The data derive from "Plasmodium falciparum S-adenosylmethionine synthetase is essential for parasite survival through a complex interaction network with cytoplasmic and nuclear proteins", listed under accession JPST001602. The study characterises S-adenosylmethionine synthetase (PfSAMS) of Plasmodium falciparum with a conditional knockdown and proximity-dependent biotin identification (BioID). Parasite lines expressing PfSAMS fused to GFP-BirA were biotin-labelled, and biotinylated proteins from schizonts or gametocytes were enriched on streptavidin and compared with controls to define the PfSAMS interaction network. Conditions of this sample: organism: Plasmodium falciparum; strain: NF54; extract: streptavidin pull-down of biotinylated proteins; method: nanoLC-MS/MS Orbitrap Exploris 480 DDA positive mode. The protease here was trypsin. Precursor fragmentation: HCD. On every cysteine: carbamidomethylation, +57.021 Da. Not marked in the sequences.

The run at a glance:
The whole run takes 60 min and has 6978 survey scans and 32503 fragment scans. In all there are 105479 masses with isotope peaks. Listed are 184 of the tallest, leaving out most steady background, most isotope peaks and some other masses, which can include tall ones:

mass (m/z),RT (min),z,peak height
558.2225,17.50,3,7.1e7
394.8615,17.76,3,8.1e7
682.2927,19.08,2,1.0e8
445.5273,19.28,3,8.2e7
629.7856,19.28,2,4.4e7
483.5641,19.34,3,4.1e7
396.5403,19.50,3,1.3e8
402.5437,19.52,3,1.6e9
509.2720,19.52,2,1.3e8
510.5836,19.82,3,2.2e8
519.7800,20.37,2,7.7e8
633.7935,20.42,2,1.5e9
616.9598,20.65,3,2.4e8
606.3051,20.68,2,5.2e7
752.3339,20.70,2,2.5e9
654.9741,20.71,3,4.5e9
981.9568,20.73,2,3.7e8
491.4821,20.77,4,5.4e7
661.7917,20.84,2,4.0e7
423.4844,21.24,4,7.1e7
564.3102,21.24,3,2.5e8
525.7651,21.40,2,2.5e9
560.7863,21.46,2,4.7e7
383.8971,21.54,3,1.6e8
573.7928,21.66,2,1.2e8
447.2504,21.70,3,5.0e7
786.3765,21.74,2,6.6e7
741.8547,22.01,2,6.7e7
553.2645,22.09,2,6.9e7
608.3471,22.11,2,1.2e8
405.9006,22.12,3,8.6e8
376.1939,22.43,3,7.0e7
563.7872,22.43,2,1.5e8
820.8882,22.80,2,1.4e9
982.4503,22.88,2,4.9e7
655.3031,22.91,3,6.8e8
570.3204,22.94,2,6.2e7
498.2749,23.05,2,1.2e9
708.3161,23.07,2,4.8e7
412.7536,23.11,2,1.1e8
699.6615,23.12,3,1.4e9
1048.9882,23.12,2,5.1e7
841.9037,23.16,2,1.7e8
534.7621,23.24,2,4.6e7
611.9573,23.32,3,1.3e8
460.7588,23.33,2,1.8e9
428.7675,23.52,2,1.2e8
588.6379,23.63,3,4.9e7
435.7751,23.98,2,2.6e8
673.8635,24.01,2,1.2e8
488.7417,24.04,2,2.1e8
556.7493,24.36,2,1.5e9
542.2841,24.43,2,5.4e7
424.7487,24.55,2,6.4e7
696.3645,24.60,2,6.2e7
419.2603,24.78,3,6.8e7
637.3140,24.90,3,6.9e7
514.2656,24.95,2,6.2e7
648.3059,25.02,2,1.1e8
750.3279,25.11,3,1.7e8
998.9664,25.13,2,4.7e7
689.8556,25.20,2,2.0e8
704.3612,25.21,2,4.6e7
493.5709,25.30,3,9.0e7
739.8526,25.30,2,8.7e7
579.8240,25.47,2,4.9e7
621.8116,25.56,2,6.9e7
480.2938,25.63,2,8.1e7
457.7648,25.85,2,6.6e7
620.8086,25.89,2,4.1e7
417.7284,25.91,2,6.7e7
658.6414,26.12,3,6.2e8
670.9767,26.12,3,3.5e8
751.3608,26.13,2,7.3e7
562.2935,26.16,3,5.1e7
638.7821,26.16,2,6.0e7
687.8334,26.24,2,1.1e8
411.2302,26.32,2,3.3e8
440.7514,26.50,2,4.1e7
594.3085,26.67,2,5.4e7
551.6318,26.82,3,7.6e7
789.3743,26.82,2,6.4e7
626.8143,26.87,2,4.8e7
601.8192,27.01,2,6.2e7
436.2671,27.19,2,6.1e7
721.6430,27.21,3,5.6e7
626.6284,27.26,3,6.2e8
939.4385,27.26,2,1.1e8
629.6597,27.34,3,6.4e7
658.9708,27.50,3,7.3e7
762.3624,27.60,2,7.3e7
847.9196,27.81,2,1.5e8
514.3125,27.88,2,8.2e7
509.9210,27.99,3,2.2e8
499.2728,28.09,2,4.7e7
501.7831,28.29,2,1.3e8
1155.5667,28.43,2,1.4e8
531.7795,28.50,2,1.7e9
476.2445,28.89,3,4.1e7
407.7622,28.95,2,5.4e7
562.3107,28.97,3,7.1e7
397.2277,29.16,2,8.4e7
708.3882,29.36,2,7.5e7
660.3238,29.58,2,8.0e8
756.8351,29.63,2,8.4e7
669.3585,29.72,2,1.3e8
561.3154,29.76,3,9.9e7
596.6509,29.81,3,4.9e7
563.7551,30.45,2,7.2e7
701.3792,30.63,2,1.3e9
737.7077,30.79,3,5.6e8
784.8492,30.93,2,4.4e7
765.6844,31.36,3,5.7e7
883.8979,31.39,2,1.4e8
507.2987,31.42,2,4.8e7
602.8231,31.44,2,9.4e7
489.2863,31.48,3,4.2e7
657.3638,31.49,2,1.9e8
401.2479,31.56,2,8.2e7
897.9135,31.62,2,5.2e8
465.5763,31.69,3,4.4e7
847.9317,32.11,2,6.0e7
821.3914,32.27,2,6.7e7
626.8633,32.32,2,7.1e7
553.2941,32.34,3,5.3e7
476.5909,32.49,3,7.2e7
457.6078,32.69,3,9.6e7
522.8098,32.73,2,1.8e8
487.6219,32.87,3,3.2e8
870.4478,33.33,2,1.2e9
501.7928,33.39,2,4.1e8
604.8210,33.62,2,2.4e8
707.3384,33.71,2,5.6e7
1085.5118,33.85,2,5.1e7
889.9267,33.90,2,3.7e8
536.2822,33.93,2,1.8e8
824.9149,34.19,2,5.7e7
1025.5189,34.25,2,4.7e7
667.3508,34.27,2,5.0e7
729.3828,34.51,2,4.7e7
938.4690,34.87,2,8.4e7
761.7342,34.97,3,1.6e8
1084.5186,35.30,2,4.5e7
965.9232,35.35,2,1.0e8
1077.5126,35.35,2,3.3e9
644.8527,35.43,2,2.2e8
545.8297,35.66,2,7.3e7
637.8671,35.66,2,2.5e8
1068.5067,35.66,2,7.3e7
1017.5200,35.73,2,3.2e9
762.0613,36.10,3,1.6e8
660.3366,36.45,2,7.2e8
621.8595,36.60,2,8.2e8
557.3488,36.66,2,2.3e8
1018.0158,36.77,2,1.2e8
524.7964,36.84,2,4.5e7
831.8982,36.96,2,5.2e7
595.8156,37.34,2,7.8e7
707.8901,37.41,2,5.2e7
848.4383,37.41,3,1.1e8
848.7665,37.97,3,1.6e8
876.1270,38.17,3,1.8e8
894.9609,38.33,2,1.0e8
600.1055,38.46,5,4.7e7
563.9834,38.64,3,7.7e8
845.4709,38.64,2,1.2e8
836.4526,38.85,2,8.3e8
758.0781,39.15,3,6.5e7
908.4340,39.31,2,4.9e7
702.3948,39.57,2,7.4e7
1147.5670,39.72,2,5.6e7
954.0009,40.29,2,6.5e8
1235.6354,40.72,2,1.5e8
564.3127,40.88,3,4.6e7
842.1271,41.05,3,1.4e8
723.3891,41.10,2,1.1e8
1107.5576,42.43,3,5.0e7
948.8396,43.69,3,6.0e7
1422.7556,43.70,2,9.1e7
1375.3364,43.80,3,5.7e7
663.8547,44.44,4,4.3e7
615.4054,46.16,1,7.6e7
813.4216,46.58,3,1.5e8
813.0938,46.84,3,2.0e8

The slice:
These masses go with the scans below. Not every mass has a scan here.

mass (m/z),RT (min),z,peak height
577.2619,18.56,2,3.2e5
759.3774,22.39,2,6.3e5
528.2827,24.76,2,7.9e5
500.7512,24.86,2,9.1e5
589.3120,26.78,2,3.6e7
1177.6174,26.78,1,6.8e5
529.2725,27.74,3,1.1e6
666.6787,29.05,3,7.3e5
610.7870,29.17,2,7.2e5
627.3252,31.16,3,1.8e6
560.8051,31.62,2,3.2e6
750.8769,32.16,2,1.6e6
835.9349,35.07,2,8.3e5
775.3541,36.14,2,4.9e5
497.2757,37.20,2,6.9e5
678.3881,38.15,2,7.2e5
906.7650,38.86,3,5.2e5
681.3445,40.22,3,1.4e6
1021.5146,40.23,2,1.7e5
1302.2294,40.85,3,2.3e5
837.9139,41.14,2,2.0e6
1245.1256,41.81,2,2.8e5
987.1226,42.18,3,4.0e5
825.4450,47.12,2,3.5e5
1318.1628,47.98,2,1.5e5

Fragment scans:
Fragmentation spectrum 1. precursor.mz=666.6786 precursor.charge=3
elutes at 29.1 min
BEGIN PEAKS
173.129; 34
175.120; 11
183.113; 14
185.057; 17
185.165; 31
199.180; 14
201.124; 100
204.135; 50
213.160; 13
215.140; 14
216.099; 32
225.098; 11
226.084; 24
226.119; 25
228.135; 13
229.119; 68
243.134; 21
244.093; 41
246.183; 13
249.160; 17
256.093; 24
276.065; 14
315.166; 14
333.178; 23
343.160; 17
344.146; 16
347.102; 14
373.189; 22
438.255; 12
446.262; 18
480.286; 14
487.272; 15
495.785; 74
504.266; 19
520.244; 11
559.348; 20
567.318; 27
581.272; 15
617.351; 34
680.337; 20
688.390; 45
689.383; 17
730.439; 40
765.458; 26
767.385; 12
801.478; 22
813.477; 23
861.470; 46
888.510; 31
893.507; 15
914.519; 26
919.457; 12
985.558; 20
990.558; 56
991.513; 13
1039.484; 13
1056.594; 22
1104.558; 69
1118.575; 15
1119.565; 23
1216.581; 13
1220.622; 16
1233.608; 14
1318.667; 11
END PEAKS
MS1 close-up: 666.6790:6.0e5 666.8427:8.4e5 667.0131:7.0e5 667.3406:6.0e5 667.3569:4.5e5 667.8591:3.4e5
Match: NEISHVSTGGGASLELLEGK
ID confidence: confident
Explained peaks:
y(2) 204.135
y(3) 333.178
y(4) 446.262
y(5) 559.348
y(6) 688.390
y(7) 801.478
y(8) 888.510
y(14) 1318.667
b(2) 244.093
b(5) 581.272
b(6) 680.337
b(11) 1039.484
b(11)++ 520.244
y(3)-H2O 315.166
b(2)-H2O 226.084
a(2) 216.099
Probable co-eluting peptide: VENEMLLEEVK, charge 2, m/z 666.84; its peaks: b(2) 229.119, y(2) 246.183, b(3) 343.160, y(4) 504.266, y(5) 617.351, y(6) 730.439, y(9) 1104.558, y(10) 1233.608

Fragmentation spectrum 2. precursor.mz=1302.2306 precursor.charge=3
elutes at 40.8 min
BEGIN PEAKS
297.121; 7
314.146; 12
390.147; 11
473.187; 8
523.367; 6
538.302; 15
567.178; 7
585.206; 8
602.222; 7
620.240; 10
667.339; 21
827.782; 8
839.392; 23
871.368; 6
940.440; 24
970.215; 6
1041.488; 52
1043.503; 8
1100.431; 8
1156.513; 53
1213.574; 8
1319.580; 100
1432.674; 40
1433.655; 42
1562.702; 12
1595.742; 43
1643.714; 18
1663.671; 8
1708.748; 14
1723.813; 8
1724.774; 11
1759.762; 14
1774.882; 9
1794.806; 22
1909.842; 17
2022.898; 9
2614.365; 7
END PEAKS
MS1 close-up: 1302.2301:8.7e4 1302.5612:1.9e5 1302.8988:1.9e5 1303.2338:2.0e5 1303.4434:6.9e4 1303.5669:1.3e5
Match: SGNMTEYDNMCTLHDILDAQYIYDTTGDESYLR
ID confidence: fairly confident
Explained peaks:
y(4) 538.302
y(5) 667.339
y(7) 839.392
y(8) 940.440
y(9) 1041.488
y(10) 1156.513
y(11) 1319.580
y(12) 1432.674
y(13) 1595.742
y(14) 1723.813
y(15) 1794.806
y(16) 1909.842
y(17) 2022.898
b(4) 390.147
b(6) 620.240
b(5)-H2O 473.187
b(6)-H2O 602.222

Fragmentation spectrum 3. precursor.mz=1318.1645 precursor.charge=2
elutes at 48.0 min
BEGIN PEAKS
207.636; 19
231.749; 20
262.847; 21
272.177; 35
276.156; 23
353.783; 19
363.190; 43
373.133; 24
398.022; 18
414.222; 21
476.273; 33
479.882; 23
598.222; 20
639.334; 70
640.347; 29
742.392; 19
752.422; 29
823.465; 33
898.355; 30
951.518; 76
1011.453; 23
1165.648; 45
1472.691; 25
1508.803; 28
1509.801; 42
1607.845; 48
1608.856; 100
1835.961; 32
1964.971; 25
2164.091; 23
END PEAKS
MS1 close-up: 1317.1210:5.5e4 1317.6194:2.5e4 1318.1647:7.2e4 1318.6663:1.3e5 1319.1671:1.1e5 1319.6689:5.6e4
Match: WLNEEENIVDDITIQAIYLSEK
ID confidence: fairly confident
Explained peaks:
y(2) 276.156
y(3) 363.190
y(4) 476.273
y(5) 639.334
y(6) 752.422
y(7) 823.465
y(8) 951.518
y(10) 1165.648
y(13) 1508.803
y(14) 1607.845
b(7)-NH3 898.355
b(8)-NH3 1011.453
a(2) 272.177
y(13) isotope 1509.801

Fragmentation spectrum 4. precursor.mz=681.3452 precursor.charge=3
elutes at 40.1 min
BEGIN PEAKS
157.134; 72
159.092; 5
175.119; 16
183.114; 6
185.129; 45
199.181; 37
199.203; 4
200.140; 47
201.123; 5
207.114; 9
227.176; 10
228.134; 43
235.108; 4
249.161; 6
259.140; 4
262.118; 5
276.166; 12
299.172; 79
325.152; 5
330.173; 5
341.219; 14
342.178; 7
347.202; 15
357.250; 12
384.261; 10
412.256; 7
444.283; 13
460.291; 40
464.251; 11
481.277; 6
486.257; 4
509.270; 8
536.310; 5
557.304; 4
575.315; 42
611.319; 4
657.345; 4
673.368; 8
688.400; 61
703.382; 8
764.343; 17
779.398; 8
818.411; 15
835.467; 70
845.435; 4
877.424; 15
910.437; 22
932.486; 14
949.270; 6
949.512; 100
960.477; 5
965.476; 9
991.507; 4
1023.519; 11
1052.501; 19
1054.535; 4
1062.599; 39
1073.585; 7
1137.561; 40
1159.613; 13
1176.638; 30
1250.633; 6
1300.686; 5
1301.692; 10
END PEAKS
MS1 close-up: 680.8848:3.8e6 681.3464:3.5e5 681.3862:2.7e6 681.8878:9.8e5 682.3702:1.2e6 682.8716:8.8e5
Match: KEDIYDLLSFDCVSPIK
ID confidence: fairly confident
Explained peaks:
y(3) 357.250
y(4) 444.283
y(6) 703.382
y(7) 818.411
y(8) 965.476
y(9) 1052.501
b(4) 486.257
b(6) 764.343
b(7) 877.424
Probable co-eluting peptide: ALNLNFIDLATR, charge 2, m/z 680.89; its peaks: y(1) 175.119, b(2) 185.129, y(2) 276.166, b(3) 299.172, y(3) 347.202, b(4) 412.256, y(4) 460.291, y(5) 575.315, b(6) 673.368, y(6) 688.400, y(7) 835.467, y(8) 949.512, y(9) 1062.599, y(10) 1176.638

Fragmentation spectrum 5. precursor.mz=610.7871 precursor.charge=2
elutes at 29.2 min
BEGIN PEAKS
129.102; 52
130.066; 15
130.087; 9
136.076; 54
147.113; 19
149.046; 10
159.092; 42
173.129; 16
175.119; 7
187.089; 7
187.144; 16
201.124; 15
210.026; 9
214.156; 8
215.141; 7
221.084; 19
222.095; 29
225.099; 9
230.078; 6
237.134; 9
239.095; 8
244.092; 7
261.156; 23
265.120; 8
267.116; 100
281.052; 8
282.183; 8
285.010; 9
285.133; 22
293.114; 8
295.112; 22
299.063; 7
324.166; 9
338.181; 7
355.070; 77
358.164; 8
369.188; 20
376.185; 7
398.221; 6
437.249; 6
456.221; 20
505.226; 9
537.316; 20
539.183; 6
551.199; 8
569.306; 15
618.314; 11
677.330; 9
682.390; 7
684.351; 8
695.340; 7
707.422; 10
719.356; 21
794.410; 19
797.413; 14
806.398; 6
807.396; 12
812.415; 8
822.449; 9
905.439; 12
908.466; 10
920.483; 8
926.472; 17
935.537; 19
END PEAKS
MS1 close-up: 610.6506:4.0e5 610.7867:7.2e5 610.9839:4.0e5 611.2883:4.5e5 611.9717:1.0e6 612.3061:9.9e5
Match: MYEDILSHVN
ID confidence: fairly confident
Explained peaks:
y(3) 369.188
y(4) 456.221
y(5) 569.306
y(6) 682.390
y(7) 797.413
b(2) 295.112
b(4) 539.183
a(2) 267.116
internal-SHV 324.166
internal-LSH 338.181
internal-EDI 358.164
internal-LSHV 437.249
immonium Y 136.076

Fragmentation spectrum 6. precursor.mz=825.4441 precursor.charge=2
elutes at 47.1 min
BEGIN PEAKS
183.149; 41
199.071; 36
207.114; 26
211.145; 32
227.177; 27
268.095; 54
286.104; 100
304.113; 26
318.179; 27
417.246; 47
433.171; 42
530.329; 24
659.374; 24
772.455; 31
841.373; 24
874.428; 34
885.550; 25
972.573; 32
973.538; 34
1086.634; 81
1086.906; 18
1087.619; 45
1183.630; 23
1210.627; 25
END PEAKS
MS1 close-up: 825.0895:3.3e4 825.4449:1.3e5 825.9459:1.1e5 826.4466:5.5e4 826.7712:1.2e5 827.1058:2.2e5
Match: DTSFINSLIEIVGNK
ID confidence: confident
Explained peaks:
y(3) 318.179
y(4) 417.246
y(5) 530.329
y(6) 659.374
y(7) 772.455
y(8) 885.550
y(9) 972.573
y(10) 1086.634
b(3) 304.113
b(2)-H2O 199.071
b(3)-H2O 286.104
b(4)-H2O 433.171
internal-LI 227.177

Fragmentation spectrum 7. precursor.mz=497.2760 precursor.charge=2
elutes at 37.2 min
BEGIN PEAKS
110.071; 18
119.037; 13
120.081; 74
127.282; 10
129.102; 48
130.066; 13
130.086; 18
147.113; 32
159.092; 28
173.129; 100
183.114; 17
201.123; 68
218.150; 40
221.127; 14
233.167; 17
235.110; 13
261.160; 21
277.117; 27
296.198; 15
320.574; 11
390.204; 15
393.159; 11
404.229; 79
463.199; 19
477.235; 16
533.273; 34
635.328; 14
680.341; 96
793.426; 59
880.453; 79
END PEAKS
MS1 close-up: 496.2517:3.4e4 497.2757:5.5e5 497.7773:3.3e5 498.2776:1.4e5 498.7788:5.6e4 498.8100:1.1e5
Match: LSLFEWAK
ID confidence: confident
Explained peaks:
y(1) 147.113
y(2) 218.150
y(3) 404.229
y(4) 533.273
y(5) 680.341
y(6) 793.426
y(7) 880.453
b(2) 201.123
y(1)-H2O 129.102
y(1)-NH3 130.086
b(2)-H2O 183.114
b(3)-H2O 296.198
a(2) 173.129
internal-LF-CO 233.167
internal-LF 261.160
internal-FE 277.117
internal-LFE 390.204
internal-FEW 463.199
internal-SLFE 477.235
immonium F 120.081
immonium W 159.092

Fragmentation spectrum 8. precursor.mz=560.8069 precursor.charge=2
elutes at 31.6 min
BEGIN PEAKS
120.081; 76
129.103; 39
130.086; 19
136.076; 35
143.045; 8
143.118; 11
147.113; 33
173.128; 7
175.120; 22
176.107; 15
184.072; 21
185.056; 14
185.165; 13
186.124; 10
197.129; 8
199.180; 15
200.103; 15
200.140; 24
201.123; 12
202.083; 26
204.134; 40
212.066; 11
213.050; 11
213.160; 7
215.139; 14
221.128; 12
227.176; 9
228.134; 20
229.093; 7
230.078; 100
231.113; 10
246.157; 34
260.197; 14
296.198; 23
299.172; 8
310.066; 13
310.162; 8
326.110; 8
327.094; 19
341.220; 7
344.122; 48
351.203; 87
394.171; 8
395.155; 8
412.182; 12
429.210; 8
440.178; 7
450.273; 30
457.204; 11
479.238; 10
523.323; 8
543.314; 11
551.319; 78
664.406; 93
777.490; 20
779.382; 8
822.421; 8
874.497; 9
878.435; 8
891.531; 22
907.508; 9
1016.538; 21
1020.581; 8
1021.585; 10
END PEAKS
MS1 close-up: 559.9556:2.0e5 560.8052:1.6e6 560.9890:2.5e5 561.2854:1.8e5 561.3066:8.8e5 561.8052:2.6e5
Match: NDNIITVFGK
ID confidence: confident
Explained peaks:
y(1) 147.113
y(2) 204.134
y(3) 351.203
y(4) 450.273
y(5) 551.319
y(6) 664.406
y(7) 777.490
y(8) 891.531
b(2) 230.078
b(3) 344.122
b(4) 457.204
y(1)-H2O 129.103
y(1)-NH3 130.086
y(2)-H2O 186.124
y(8)-NH3 874.497
b(2)-H2O 212.066
b(2)-NH3 213.050
b(3)-H2O 326.110
b(3)-NH3 327.094
b(4)-NH3 440.178
a(2) 202.083
a(4) 429.210
internal-TV-CO 173.128
internal-IT-H2O 197.129
internal-II-CO 199.180
internal-NI-CO 200.140
internal-TV 201.123
internal-IT 215.139
internal-II 227.176
internal-NI 228.134
internal-NII 341.220
immonium F 120.081

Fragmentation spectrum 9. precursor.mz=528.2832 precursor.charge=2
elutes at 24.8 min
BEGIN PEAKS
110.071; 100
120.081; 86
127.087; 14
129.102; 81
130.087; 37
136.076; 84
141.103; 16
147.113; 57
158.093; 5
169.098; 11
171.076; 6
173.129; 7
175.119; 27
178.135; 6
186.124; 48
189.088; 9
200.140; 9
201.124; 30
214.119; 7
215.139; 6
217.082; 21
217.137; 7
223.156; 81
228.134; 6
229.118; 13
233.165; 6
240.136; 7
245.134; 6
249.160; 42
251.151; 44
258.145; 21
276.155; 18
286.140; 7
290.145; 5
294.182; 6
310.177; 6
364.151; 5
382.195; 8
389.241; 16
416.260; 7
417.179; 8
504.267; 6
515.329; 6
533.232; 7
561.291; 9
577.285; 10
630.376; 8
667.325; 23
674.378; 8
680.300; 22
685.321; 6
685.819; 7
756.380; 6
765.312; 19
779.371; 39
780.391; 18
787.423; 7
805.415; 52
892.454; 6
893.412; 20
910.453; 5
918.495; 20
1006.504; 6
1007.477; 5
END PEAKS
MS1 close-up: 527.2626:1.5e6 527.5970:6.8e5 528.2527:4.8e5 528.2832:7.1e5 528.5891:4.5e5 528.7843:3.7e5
Match: HIMLGDLEK
ID confidence: confident
Explained peaks:
y(1) 147.113
y(2) 276.155
y(3) 389.241
y(4) 504.267
y(5) 561.291
y(6) 674.378
y(7) 805.415
y(8) 918.495
b(2) 251.151
b(3) 382.195
b(6) 667.325
y(1)-H2O 129.102
y(1)-NH3 130.087
y(2)-H2O 258.145
a(2) 223.156
internal-LGD 286.140
internal-MLGD 417.179
immonium H 110.071

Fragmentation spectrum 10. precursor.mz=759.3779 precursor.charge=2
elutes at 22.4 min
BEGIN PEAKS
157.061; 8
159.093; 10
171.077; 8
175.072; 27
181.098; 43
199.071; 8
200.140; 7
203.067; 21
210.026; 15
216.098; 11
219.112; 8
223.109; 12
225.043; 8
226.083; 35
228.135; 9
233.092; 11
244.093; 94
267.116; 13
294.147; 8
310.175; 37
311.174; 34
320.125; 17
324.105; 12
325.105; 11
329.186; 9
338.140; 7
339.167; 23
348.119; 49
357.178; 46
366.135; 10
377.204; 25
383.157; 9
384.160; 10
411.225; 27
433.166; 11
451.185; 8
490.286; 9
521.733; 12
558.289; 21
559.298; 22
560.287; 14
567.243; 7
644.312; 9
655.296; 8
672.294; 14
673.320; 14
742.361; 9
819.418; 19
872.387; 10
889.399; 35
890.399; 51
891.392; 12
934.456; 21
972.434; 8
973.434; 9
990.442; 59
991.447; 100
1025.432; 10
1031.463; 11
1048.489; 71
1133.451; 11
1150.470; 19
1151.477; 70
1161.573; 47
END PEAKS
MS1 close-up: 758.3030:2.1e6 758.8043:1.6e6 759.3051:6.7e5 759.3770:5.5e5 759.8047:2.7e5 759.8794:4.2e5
Match: ENIINDSQNITEK
ID confidence: confident
Explained peaks:
y(3) 377.204
y(4) 490.286
y(7) 819.418
y(8) 934.456
y(9) 1048.489
y(10) 1161.573
b(2) 244.093
b(3) 357.178
y(9)-NH3 1031.463
b(2)-H2O 226.083
b(3)-H2O 339.167
a(2) 216.098
a(3) 329.186
Probable co-eluting peptide: DSYCTESDFTYK, charge 2, m/z 758.30; its peaks: b(2) 203.067, y(2) 310.175, y(3) 411.225, y(4) 558.289, y(5) 673.320, y(7) 889.399, y(8) 990.442, y(9) 1150.470

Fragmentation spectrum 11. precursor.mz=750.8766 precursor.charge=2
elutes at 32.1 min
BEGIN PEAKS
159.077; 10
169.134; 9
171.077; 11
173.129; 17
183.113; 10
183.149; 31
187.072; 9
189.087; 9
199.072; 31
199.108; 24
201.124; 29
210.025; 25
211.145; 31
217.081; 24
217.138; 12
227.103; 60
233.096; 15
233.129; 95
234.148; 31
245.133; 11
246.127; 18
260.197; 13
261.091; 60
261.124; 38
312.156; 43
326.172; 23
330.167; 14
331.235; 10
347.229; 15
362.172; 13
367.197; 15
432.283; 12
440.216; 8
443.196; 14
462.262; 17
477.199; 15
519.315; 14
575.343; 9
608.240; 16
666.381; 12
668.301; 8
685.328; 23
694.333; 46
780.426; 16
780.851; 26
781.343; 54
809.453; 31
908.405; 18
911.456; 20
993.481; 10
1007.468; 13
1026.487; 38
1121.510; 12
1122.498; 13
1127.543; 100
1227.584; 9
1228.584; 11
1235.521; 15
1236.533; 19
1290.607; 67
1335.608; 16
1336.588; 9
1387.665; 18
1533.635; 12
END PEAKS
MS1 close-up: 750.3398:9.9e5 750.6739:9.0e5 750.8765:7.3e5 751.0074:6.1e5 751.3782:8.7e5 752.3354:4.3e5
Match: IPYTDMNFSTAIK
ID confidence: confident
Explained peaks:
y(2) 260.197
y(3) 331.235
y(4) 432.283
y(5) 519.315
y(6) 666.381
y(7) 780.426
y(9) 1026.487
y(10) 1127.543
y(11) 1290.607
y(12) 1387.665
y(12)++ 694.333
b(2) 211.145
y(12)-H2O++ 685.328
a(2) 183.149
internal-PYT 362.172
internal-PYTD 477.199
internal-PYTDM 608.240

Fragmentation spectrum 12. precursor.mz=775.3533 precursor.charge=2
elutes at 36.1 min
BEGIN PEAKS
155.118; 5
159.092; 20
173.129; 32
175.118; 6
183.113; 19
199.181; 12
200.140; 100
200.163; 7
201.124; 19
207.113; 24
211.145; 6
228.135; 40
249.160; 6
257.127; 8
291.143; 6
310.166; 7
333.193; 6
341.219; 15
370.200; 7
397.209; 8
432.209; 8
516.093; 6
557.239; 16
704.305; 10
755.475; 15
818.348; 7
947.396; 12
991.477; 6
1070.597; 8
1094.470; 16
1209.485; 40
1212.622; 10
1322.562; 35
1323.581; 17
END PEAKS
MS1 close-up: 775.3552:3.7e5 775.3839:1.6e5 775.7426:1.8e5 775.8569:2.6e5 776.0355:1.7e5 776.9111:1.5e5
Match: NLLDFENFCSYK
ID confidence: confident
Explained peaks:
y(3) 397.209
y(4) 557.239
y(5) 704.305
y(6) 818.348
y(7) 947.396
y(8) 1094.470
y(9) 1209.485
y(10) 1322.562
b(2) 228.135
b(3) 341.219
a(2) 200.140

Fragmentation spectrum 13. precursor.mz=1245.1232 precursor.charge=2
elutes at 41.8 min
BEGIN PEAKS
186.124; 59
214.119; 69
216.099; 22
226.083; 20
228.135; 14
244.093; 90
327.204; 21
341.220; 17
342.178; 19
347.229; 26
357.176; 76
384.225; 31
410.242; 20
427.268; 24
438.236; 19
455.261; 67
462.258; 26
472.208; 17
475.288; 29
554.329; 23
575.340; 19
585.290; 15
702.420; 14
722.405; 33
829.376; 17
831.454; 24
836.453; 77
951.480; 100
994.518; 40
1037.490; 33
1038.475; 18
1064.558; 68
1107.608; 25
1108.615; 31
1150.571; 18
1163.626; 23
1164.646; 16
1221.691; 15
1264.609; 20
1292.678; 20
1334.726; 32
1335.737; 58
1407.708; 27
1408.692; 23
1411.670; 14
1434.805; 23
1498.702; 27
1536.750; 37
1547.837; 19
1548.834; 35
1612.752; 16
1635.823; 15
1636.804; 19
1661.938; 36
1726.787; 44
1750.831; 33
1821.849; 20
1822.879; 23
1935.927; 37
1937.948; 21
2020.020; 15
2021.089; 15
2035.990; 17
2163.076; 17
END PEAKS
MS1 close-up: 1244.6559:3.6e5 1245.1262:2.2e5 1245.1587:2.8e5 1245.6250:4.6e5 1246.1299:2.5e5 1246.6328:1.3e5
Match: NVLGAVNADVEDEVLN[Deamidated]NFIDSLK
ID confidence: confident
Explained peaks:
y(3) 347.229
y(4) 462.258
y(5) 575.340
y(6) 722.405
y(7) 836.453
y(8) 951.480
y(9) 1064.558
y(10) 1163.626
y(11) 1292.678
y(12) 1407.708
y(13) 1536.750
y(14) 1635.823
y(15) 1750.831
y(16) 1821.849
y(17) 1935.927
y(20) 2163.076
b(2) 214.119
b(3) 327.204
b(4) 384.225
b(5) 455.261
b(6) 554.329
b(5)-NH3 438.236
a(2) 186.124
a(5) 427.268
internal-GAV 228.135
internal-VLGA 341.220
internal-GAVN 342.178

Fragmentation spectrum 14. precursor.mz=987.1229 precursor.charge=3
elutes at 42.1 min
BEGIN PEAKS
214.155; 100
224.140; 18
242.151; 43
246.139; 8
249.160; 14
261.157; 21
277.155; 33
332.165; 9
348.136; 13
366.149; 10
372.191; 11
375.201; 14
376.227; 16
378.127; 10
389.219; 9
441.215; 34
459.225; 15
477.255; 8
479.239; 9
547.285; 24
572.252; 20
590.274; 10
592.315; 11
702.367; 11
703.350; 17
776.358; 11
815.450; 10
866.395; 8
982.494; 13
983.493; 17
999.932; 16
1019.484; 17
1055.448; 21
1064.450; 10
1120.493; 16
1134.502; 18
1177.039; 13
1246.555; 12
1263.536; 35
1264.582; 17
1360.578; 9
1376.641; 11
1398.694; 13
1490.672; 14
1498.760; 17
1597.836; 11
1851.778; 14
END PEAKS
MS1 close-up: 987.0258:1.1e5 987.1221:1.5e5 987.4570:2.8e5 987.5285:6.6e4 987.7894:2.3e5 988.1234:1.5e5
Match: QIFSMLLQFDDMNIEDDKNDTANNK
ID confidence: confident
Explained peaks:
y(2) 261.157
y(3) 375.201
y(5) 547.285
y(7) 776.358
y(9) 1019.484
y(10) 1134.502
y(11) 1263.536
y(12) 1376.641
y(13) 1490.672
y(16) 1851.778
y(17)++ 999.932
y(19)++ 1120.493
y(20)++ 1177.039
b(2) 242.151
b(3) 389.219
y(18)-NH3++ 1055.448
b(2)-H2O 224.140
b(3)-NH3 372.191
b(4)-NH3 459.225
b(5)-NH3 590.274
b(6)-H2O 702.367
b(6)-NH3 703.350
b(7)-H2O 815.450
a(2) 214.155
internal-SML 332.165
internal-FSM 366.149

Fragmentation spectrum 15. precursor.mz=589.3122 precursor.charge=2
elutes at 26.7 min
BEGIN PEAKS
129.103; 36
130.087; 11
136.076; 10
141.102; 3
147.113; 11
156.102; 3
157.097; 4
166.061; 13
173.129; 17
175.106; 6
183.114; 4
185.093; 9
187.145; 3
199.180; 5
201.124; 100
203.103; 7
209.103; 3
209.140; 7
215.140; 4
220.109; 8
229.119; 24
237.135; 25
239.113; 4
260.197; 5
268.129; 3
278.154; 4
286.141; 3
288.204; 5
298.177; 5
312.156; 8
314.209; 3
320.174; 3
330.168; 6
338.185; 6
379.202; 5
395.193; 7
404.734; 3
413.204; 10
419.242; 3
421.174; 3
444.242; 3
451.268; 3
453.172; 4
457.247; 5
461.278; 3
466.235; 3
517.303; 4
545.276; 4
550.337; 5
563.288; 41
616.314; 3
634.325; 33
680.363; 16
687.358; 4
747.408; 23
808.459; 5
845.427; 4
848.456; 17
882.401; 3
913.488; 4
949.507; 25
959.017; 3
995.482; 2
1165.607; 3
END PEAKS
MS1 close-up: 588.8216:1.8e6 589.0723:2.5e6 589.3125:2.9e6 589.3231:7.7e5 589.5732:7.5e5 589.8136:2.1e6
Match: DITTLAPSTMK
ID confidence: confident
Explained peaks:
y(1) 147.113
y(2) 278.154
y(3) 379.202
y(4) 466.235
y(5) 563.288
y(6) 634.325
y(7) 747.408
y(8) 848.456
y(9) 949.507
b(2) 229.119
b(3) 330.168
y(1)-H2O 129.103
y(1)-NH3 130.087
y(5)-H2O 545.276
y(6)-H2O 616.314
b(3)-H2O 312.156
b(4)-H2O 413.204
a(2) 201.124
internal-PS-CO 157.097
internal-PS 185.093
internal-IT-CO 187.145
internal-TT 203.103
internal-IT 215.140
internal-PST-H2O 268.129
internal-PST 286.141
Probable co-eluting peptide: VHTVLISTQHAEDIKYEQLK, charge 4, m/z 588.82; its peaks: b(2) 237.135, y(2) 260.197, b(3) 338.185, y(4) 517.303, b(5) 550.337, y(5) 680.363, y(6) 808.459, y(9) 1165.607

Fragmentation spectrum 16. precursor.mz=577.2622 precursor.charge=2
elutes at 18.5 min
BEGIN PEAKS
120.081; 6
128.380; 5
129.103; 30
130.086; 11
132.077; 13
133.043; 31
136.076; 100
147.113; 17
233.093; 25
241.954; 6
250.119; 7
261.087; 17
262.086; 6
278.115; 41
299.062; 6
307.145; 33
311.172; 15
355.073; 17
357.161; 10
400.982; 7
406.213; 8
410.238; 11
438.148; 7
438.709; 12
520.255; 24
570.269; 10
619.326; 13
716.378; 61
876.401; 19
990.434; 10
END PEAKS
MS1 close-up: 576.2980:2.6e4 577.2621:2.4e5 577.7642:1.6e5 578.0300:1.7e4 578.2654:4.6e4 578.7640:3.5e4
Match: YNCPVNVCK
ID confidence: confident
Explained peaks:
y(1) 147.113
y(2) 307.145
y(3) 406.213
y(4) 520.255
y(5) 619.326
y(6) 716.378
y(7) 876.401
y(7)++ 438.709
b(2) 278.115
b(3) 438.148
y(1)-H2O 129.103
y(1)-NH3 130.086
b(2)-NH3 261.087
a(2) 250.119
internal-PVN 311.172
internal-CPV 357.161
internal-PVNV 410.238
internal-PVNVC 570.269
immonium C(cam) 133.043
immonium Y 136.076

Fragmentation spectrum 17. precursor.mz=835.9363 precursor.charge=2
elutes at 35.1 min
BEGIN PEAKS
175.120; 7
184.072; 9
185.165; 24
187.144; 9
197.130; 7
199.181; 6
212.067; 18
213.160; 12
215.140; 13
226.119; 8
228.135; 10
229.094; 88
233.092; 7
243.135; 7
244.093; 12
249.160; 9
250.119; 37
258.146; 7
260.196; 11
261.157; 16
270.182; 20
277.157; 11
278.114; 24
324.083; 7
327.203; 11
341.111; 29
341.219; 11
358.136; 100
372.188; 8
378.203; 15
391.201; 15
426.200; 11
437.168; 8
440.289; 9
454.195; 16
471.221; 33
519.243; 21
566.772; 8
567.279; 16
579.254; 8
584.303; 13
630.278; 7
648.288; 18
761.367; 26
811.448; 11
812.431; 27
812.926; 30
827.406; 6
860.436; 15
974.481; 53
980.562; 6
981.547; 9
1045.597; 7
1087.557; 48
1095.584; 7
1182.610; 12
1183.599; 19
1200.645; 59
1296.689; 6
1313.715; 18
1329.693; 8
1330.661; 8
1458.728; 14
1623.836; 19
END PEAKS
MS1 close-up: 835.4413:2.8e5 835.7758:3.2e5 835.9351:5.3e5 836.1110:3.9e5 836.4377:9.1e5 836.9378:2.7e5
Match: NNEILINVLEEENK
ID confidence: confident
Explained peaks:
y(2) 261.157
y(4) 519.243
y(5) 648.288
y(6) 761.367
y(7) 860.436
y(8) 974.481
y(9) 1087.557
y(10) 1200.645
y(11) 1313.715
b(2) 229.094
b(3) 358.136
b(4) 471.221
b(5) 584.303
y(3)-H2O 372.188
y(5)-H2O 630.278
y(11)-NH3 1296.689
b(2)-NH3 212.067
b(3)-NH3 341.111
b(4)-NH3 454.195
b(5)-NH3 567.279
internal-VL-CO 185.165
internal-VL 213.160
internal-EI-CO 215.140
internal-IN 228.135
internal-EI 243.135
internal-NE 244.093
internal-INV 327.203
internal-LIN 341.219
internal-LINV 440.289

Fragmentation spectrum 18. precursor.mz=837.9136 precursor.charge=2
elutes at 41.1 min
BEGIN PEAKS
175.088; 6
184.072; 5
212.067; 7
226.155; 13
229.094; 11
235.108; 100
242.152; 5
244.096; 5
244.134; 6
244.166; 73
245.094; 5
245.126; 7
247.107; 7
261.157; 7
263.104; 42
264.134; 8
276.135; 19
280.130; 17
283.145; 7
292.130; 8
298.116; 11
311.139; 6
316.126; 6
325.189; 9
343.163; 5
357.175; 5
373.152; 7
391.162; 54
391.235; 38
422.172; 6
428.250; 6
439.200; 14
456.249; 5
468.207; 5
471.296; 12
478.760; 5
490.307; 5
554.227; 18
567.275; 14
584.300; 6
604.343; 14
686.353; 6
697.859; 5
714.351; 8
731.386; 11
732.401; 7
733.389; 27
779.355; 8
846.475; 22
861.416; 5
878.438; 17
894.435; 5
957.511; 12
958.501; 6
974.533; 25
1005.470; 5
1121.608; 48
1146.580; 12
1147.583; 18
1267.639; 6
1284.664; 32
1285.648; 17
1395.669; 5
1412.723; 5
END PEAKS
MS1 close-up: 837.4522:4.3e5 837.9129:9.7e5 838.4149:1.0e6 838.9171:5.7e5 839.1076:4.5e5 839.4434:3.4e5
Match: DFQYFQLENVFPK
ID confidence: confident
Explained peaks:
y(2) 244.166
y(3) 391.235
y(4) 490.307
y(5) 604.343
y(6) 733.389
y(7) 846.475
y(8) 974.533
y(9) 1121.608
y(10) 1284.664
y(11) 1412.723
b(2) 263.104
b(3) 391.162
b(4) 554.227
y(2)-H2O 226.155
y(8)-NH3 957.511
y(8)-H2O++ 478.760
y(10)-NH3 1267.639
y(11)-H2O++ 697.859
b(2)-H2O 245.094
b(3)-H2O 373.152
a(2) 235.108
internal-QL 242.152
internal-EN 244.096
internal-QY-CO 264.134
internal-FQ 276.135
internal-YF-CO 283.145
internal-QY 292.130
internal-YF 311.139
internal-ENV 343.163
internal-LEN 357.175
internal-FQY 439.200
internal-LENV 456.249

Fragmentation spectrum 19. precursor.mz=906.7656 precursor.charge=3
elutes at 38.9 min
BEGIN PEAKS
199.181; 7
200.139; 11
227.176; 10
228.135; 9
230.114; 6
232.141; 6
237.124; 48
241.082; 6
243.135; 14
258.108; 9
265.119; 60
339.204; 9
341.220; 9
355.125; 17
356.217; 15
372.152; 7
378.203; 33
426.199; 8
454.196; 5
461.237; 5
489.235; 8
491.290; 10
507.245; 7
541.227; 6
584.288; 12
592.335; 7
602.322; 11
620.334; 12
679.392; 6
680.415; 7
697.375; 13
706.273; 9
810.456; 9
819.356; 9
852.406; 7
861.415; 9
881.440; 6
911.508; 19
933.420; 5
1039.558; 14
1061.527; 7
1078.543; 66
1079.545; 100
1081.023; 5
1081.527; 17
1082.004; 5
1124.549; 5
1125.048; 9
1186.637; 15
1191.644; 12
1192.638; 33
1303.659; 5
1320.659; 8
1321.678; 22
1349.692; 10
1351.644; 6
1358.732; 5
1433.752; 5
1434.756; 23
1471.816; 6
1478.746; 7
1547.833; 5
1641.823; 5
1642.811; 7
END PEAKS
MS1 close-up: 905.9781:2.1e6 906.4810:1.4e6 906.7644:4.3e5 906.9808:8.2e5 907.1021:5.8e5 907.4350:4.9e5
Match: QENVSPSFSTYEYFQTLINTHGR
ID confidence: confident
Explained peaks:
y(2) 232.141
y(5) 584.288
y(6) 697.375
y(7) 810.456
y(8) 911.508
y(9) 1039.558
y(10) 1186.637
y(11) 1349.692
y(12) 1478.746
y(13) 1641.823
y(18)++ 1081.023
y(19)++ 1124.549
b(2) 258.108
b(3) 372.152
b(2)-NH3 241.082
b(3)-NH3 355.125
b(4)-NH3 454.196
b(5)-NH3 541.227
a(2) 230.114
internal-LIN 341.220
y(19)++ isotope 1125.048
Probable co-eluting peptide: TYILELPTYNDDIIK, charge 2, m/z 905.98; its peaks: b(2) 265.119, b(3) 378.203, b(4) 491.290, b(5) 620.334, y(9) 1078.543, y(12) 1433.752

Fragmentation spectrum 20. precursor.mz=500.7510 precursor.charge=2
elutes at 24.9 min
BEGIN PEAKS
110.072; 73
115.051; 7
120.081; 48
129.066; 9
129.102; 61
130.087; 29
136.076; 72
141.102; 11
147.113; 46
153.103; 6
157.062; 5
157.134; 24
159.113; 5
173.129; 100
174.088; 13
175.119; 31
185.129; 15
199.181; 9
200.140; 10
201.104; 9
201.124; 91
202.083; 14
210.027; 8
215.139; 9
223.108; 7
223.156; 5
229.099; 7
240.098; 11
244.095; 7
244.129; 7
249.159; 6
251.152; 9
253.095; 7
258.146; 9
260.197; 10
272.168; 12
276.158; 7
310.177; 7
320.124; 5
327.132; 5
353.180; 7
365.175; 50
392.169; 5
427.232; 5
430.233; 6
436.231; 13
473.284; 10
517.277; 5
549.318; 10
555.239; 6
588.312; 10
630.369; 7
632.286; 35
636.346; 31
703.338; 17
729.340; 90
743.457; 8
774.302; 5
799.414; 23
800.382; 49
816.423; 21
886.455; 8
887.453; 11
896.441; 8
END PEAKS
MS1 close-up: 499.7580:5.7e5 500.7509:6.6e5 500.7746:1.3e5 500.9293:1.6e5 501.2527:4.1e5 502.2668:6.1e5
Match: NSYSIFNR
ID confidence: fairly confident
Explained peaks:
y(1) 175.119
y(3) 436.231
y(4) 549.318
y(5) 636.346
y(6) 799.414
y(7) 886.455
b(2) 202.083
a(2) 174.088
immonium F 120.081
immonium Y 136.076

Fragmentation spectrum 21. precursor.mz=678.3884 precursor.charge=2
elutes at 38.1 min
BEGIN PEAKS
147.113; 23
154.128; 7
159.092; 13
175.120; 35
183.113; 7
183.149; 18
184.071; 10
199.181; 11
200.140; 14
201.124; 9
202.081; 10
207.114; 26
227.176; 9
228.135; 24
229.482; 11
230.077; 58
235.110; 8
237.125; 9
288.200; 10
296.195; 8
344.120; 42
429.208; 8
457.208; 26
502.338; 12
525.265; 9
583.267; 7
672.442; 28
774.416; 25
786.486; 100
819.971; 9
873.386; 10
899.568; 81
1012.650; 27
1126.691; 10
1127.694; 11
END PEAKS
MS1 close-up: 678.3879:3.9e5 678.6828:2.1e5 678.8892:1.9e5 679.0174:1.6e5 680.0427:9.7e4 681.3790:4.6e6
Match: NDNLINGLTLLR
ID confidence: confident
Explained peaks:
y(1) 175.120
y(2) 288.200
y(4) 502.338
y(6) 672.442
y(7) 786.486
y(8) 899.568
y(9) 1012.650
y(10) 1126.691
b(2) 230.077
b(3) 344.120
b(4) 457.208
a(2) 202.081
a(4) 429.208
internal-LI-CO 199.181
internal-NL-CO 200.140
internal-LI 227.176
internal-NL 228.135
y(10) isotope 1127.694

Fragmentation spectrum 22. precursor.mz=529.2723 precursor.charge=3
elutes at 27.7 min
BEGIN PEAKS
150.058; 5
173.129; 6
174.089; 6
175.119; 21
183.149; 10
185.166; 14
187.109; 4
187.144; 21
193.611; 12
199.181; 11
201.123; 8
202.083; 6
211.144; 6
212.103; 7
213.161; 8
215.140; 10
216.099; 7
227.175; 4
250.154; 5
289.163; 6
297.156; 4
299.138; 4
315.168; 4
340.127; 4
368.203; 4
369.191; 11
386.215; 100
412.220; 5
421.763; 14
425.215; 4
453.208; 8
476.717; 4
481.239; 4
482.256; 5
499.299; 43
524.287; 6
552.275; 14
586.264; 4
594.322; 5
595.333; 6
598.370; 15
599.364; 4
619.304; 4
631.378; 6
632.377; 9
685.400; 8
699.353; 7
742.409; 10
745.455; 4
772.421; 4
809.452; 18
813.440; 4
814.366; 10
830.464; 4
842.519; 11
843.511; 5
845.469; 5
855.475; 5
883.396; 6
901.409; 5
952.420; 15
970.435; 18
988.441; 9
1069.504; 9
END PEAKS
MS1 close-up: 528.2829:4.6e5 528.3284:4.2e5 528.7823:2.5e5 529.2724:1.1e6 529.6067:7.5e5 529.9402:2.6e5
Match: IDSHVFDSSVLPNR
ID confidence: confident
Explained peaks:
y(1) 175.119
y(2) 289.163
y(3) 386.215
y(3)++ 193.611
y(4) 499.299
y(4)++ 250.154
y(5) 598.370
y(6) 685.400
y(7) 772.421
b(4) 453.208
b(5) 552.275
b(6) 699.353
b(7) 814.366
b(8) 901.409
b(9) 988.441
y(3)-H2O 368.203
y(3)-NH3 369.191
b(8)-H2O 883.396
b(9)-H2O 970.435
b(10)-H2O 1069.504
a(2) 201.123
a(4) 425.215
a(5) 524.287
internal-LP-CO 183.149
internal-VL-CO 185.166
internal-SV 187.109
internal-LP 211.144
internal-PN 212.103
internal-VL 213.161
internal-DSH 340.127

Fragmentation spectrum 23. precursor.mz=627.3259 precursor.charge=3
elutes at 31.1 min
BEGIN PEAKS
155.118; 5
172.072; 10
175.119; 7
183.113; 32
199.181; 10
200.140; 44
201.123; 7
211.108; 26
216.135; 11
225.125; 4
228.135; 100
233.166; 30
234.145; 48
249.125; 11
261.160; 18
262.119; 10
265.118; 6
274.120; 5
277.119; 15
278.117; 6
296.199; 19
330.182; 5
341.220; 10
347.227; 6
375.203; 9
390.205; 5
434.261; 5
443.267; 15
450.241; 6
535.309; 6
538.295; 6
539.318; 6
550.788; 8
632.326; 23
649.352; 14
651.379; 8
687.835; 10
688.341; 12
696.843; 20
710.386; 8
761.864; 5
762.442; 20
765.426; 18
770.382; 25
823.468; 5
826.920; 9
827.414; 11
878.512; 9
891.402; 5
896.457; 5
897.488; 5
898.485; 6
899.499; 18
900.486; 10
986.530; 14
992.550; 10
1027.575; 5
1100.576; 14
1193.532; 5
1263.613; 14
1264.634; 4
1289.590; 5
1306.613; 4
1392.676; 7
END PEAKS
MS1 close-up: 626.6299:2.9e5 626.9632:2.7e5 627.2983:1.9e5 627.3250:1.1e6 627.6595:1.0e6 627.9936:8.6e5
Match: LNLFEYNSHLNTSISK
ID confidence: confident
Explained peaks:
y(2) 234.145
y(3) 347.227
y(4) 434.261
y(5) 535.309
y(6) 649.352
y(7) 762.442
y(8) 899.499
y(9) 986.530
y(10) 1100.576
y(10)++ 550.788
y(11)++ 632.326
y(12) 1392.676
y(12)++ 696.843
y(13)++ 770.382
y(14)++ 826.920
b(2) 228.135
b(3) 341.220
y(2)-H2O 216.135
y(12)-H2O++ 687.835
y(13)-NH3++ 761.864
b(2)-NH3 211.108
a(2) 200.140
internal-SI-H2O 183.113
internal-SI 201.123
internal-LF-CO 233.166
internal-FE-CO 249.125
internal-LF 261.160
internal-FE 277.119
internal-NLF 375.203
internal-LFE 390.205
y(12)-H2O++ isotope 688.341
y(14)++ isotope 827.414

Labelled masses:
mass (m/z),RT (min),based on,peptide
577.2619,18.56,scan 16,YNCPVNVCK
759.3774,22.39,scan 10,ENIINDSQNITEK
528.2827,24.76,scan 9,HIMLGDLEK
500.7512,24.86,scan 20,NSYSIFNR
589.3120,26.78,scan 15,DITTLAPSTMK
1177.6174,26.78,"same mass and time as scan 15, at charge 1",DITTLAPSTMK
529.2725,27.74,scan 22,IDSHVFDSSVLPNR
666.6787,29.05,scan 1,NEISHVSTGGGASLELLEGK
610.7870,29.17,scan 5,MYEDILSHVN
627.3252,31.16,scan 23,LNLFEYNSHLNTSISK
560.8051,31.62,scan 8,NDNIITVFGK
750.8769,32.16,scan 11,IPYTDMNFSTAIK
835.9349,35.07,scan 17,NNEILINVLEEENK
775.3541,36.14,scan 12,NLLDFENFCSYK
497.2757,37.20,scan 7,LSLFEWAK
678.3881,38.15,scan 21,NDNLINGLTLLR
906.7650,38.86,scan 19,QENVSPSFSTYEYFQTLINTHGR
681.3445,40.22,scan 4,KEDIYDLLSFDCVSPIK
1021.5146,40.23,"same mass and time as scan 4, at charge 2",KEDIYDLLSFDCVSPIK
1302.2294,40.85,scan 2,SGNMTEYDNMCTLHDILDAQYIYDTTGDESYLR
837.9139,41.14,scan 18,DFQYFQLENVFPK
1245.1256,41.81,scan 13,NVLGAVNADVEDEVLN[Deamidated]NFIDSLK
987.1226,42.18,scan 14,QIFSMLLQFDDMNIEDDKNDTANNK
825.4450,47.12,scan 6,DTSFINSLIEIVGNK
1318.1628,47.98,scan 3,WLNEEENIVDDITIQAIYLSEK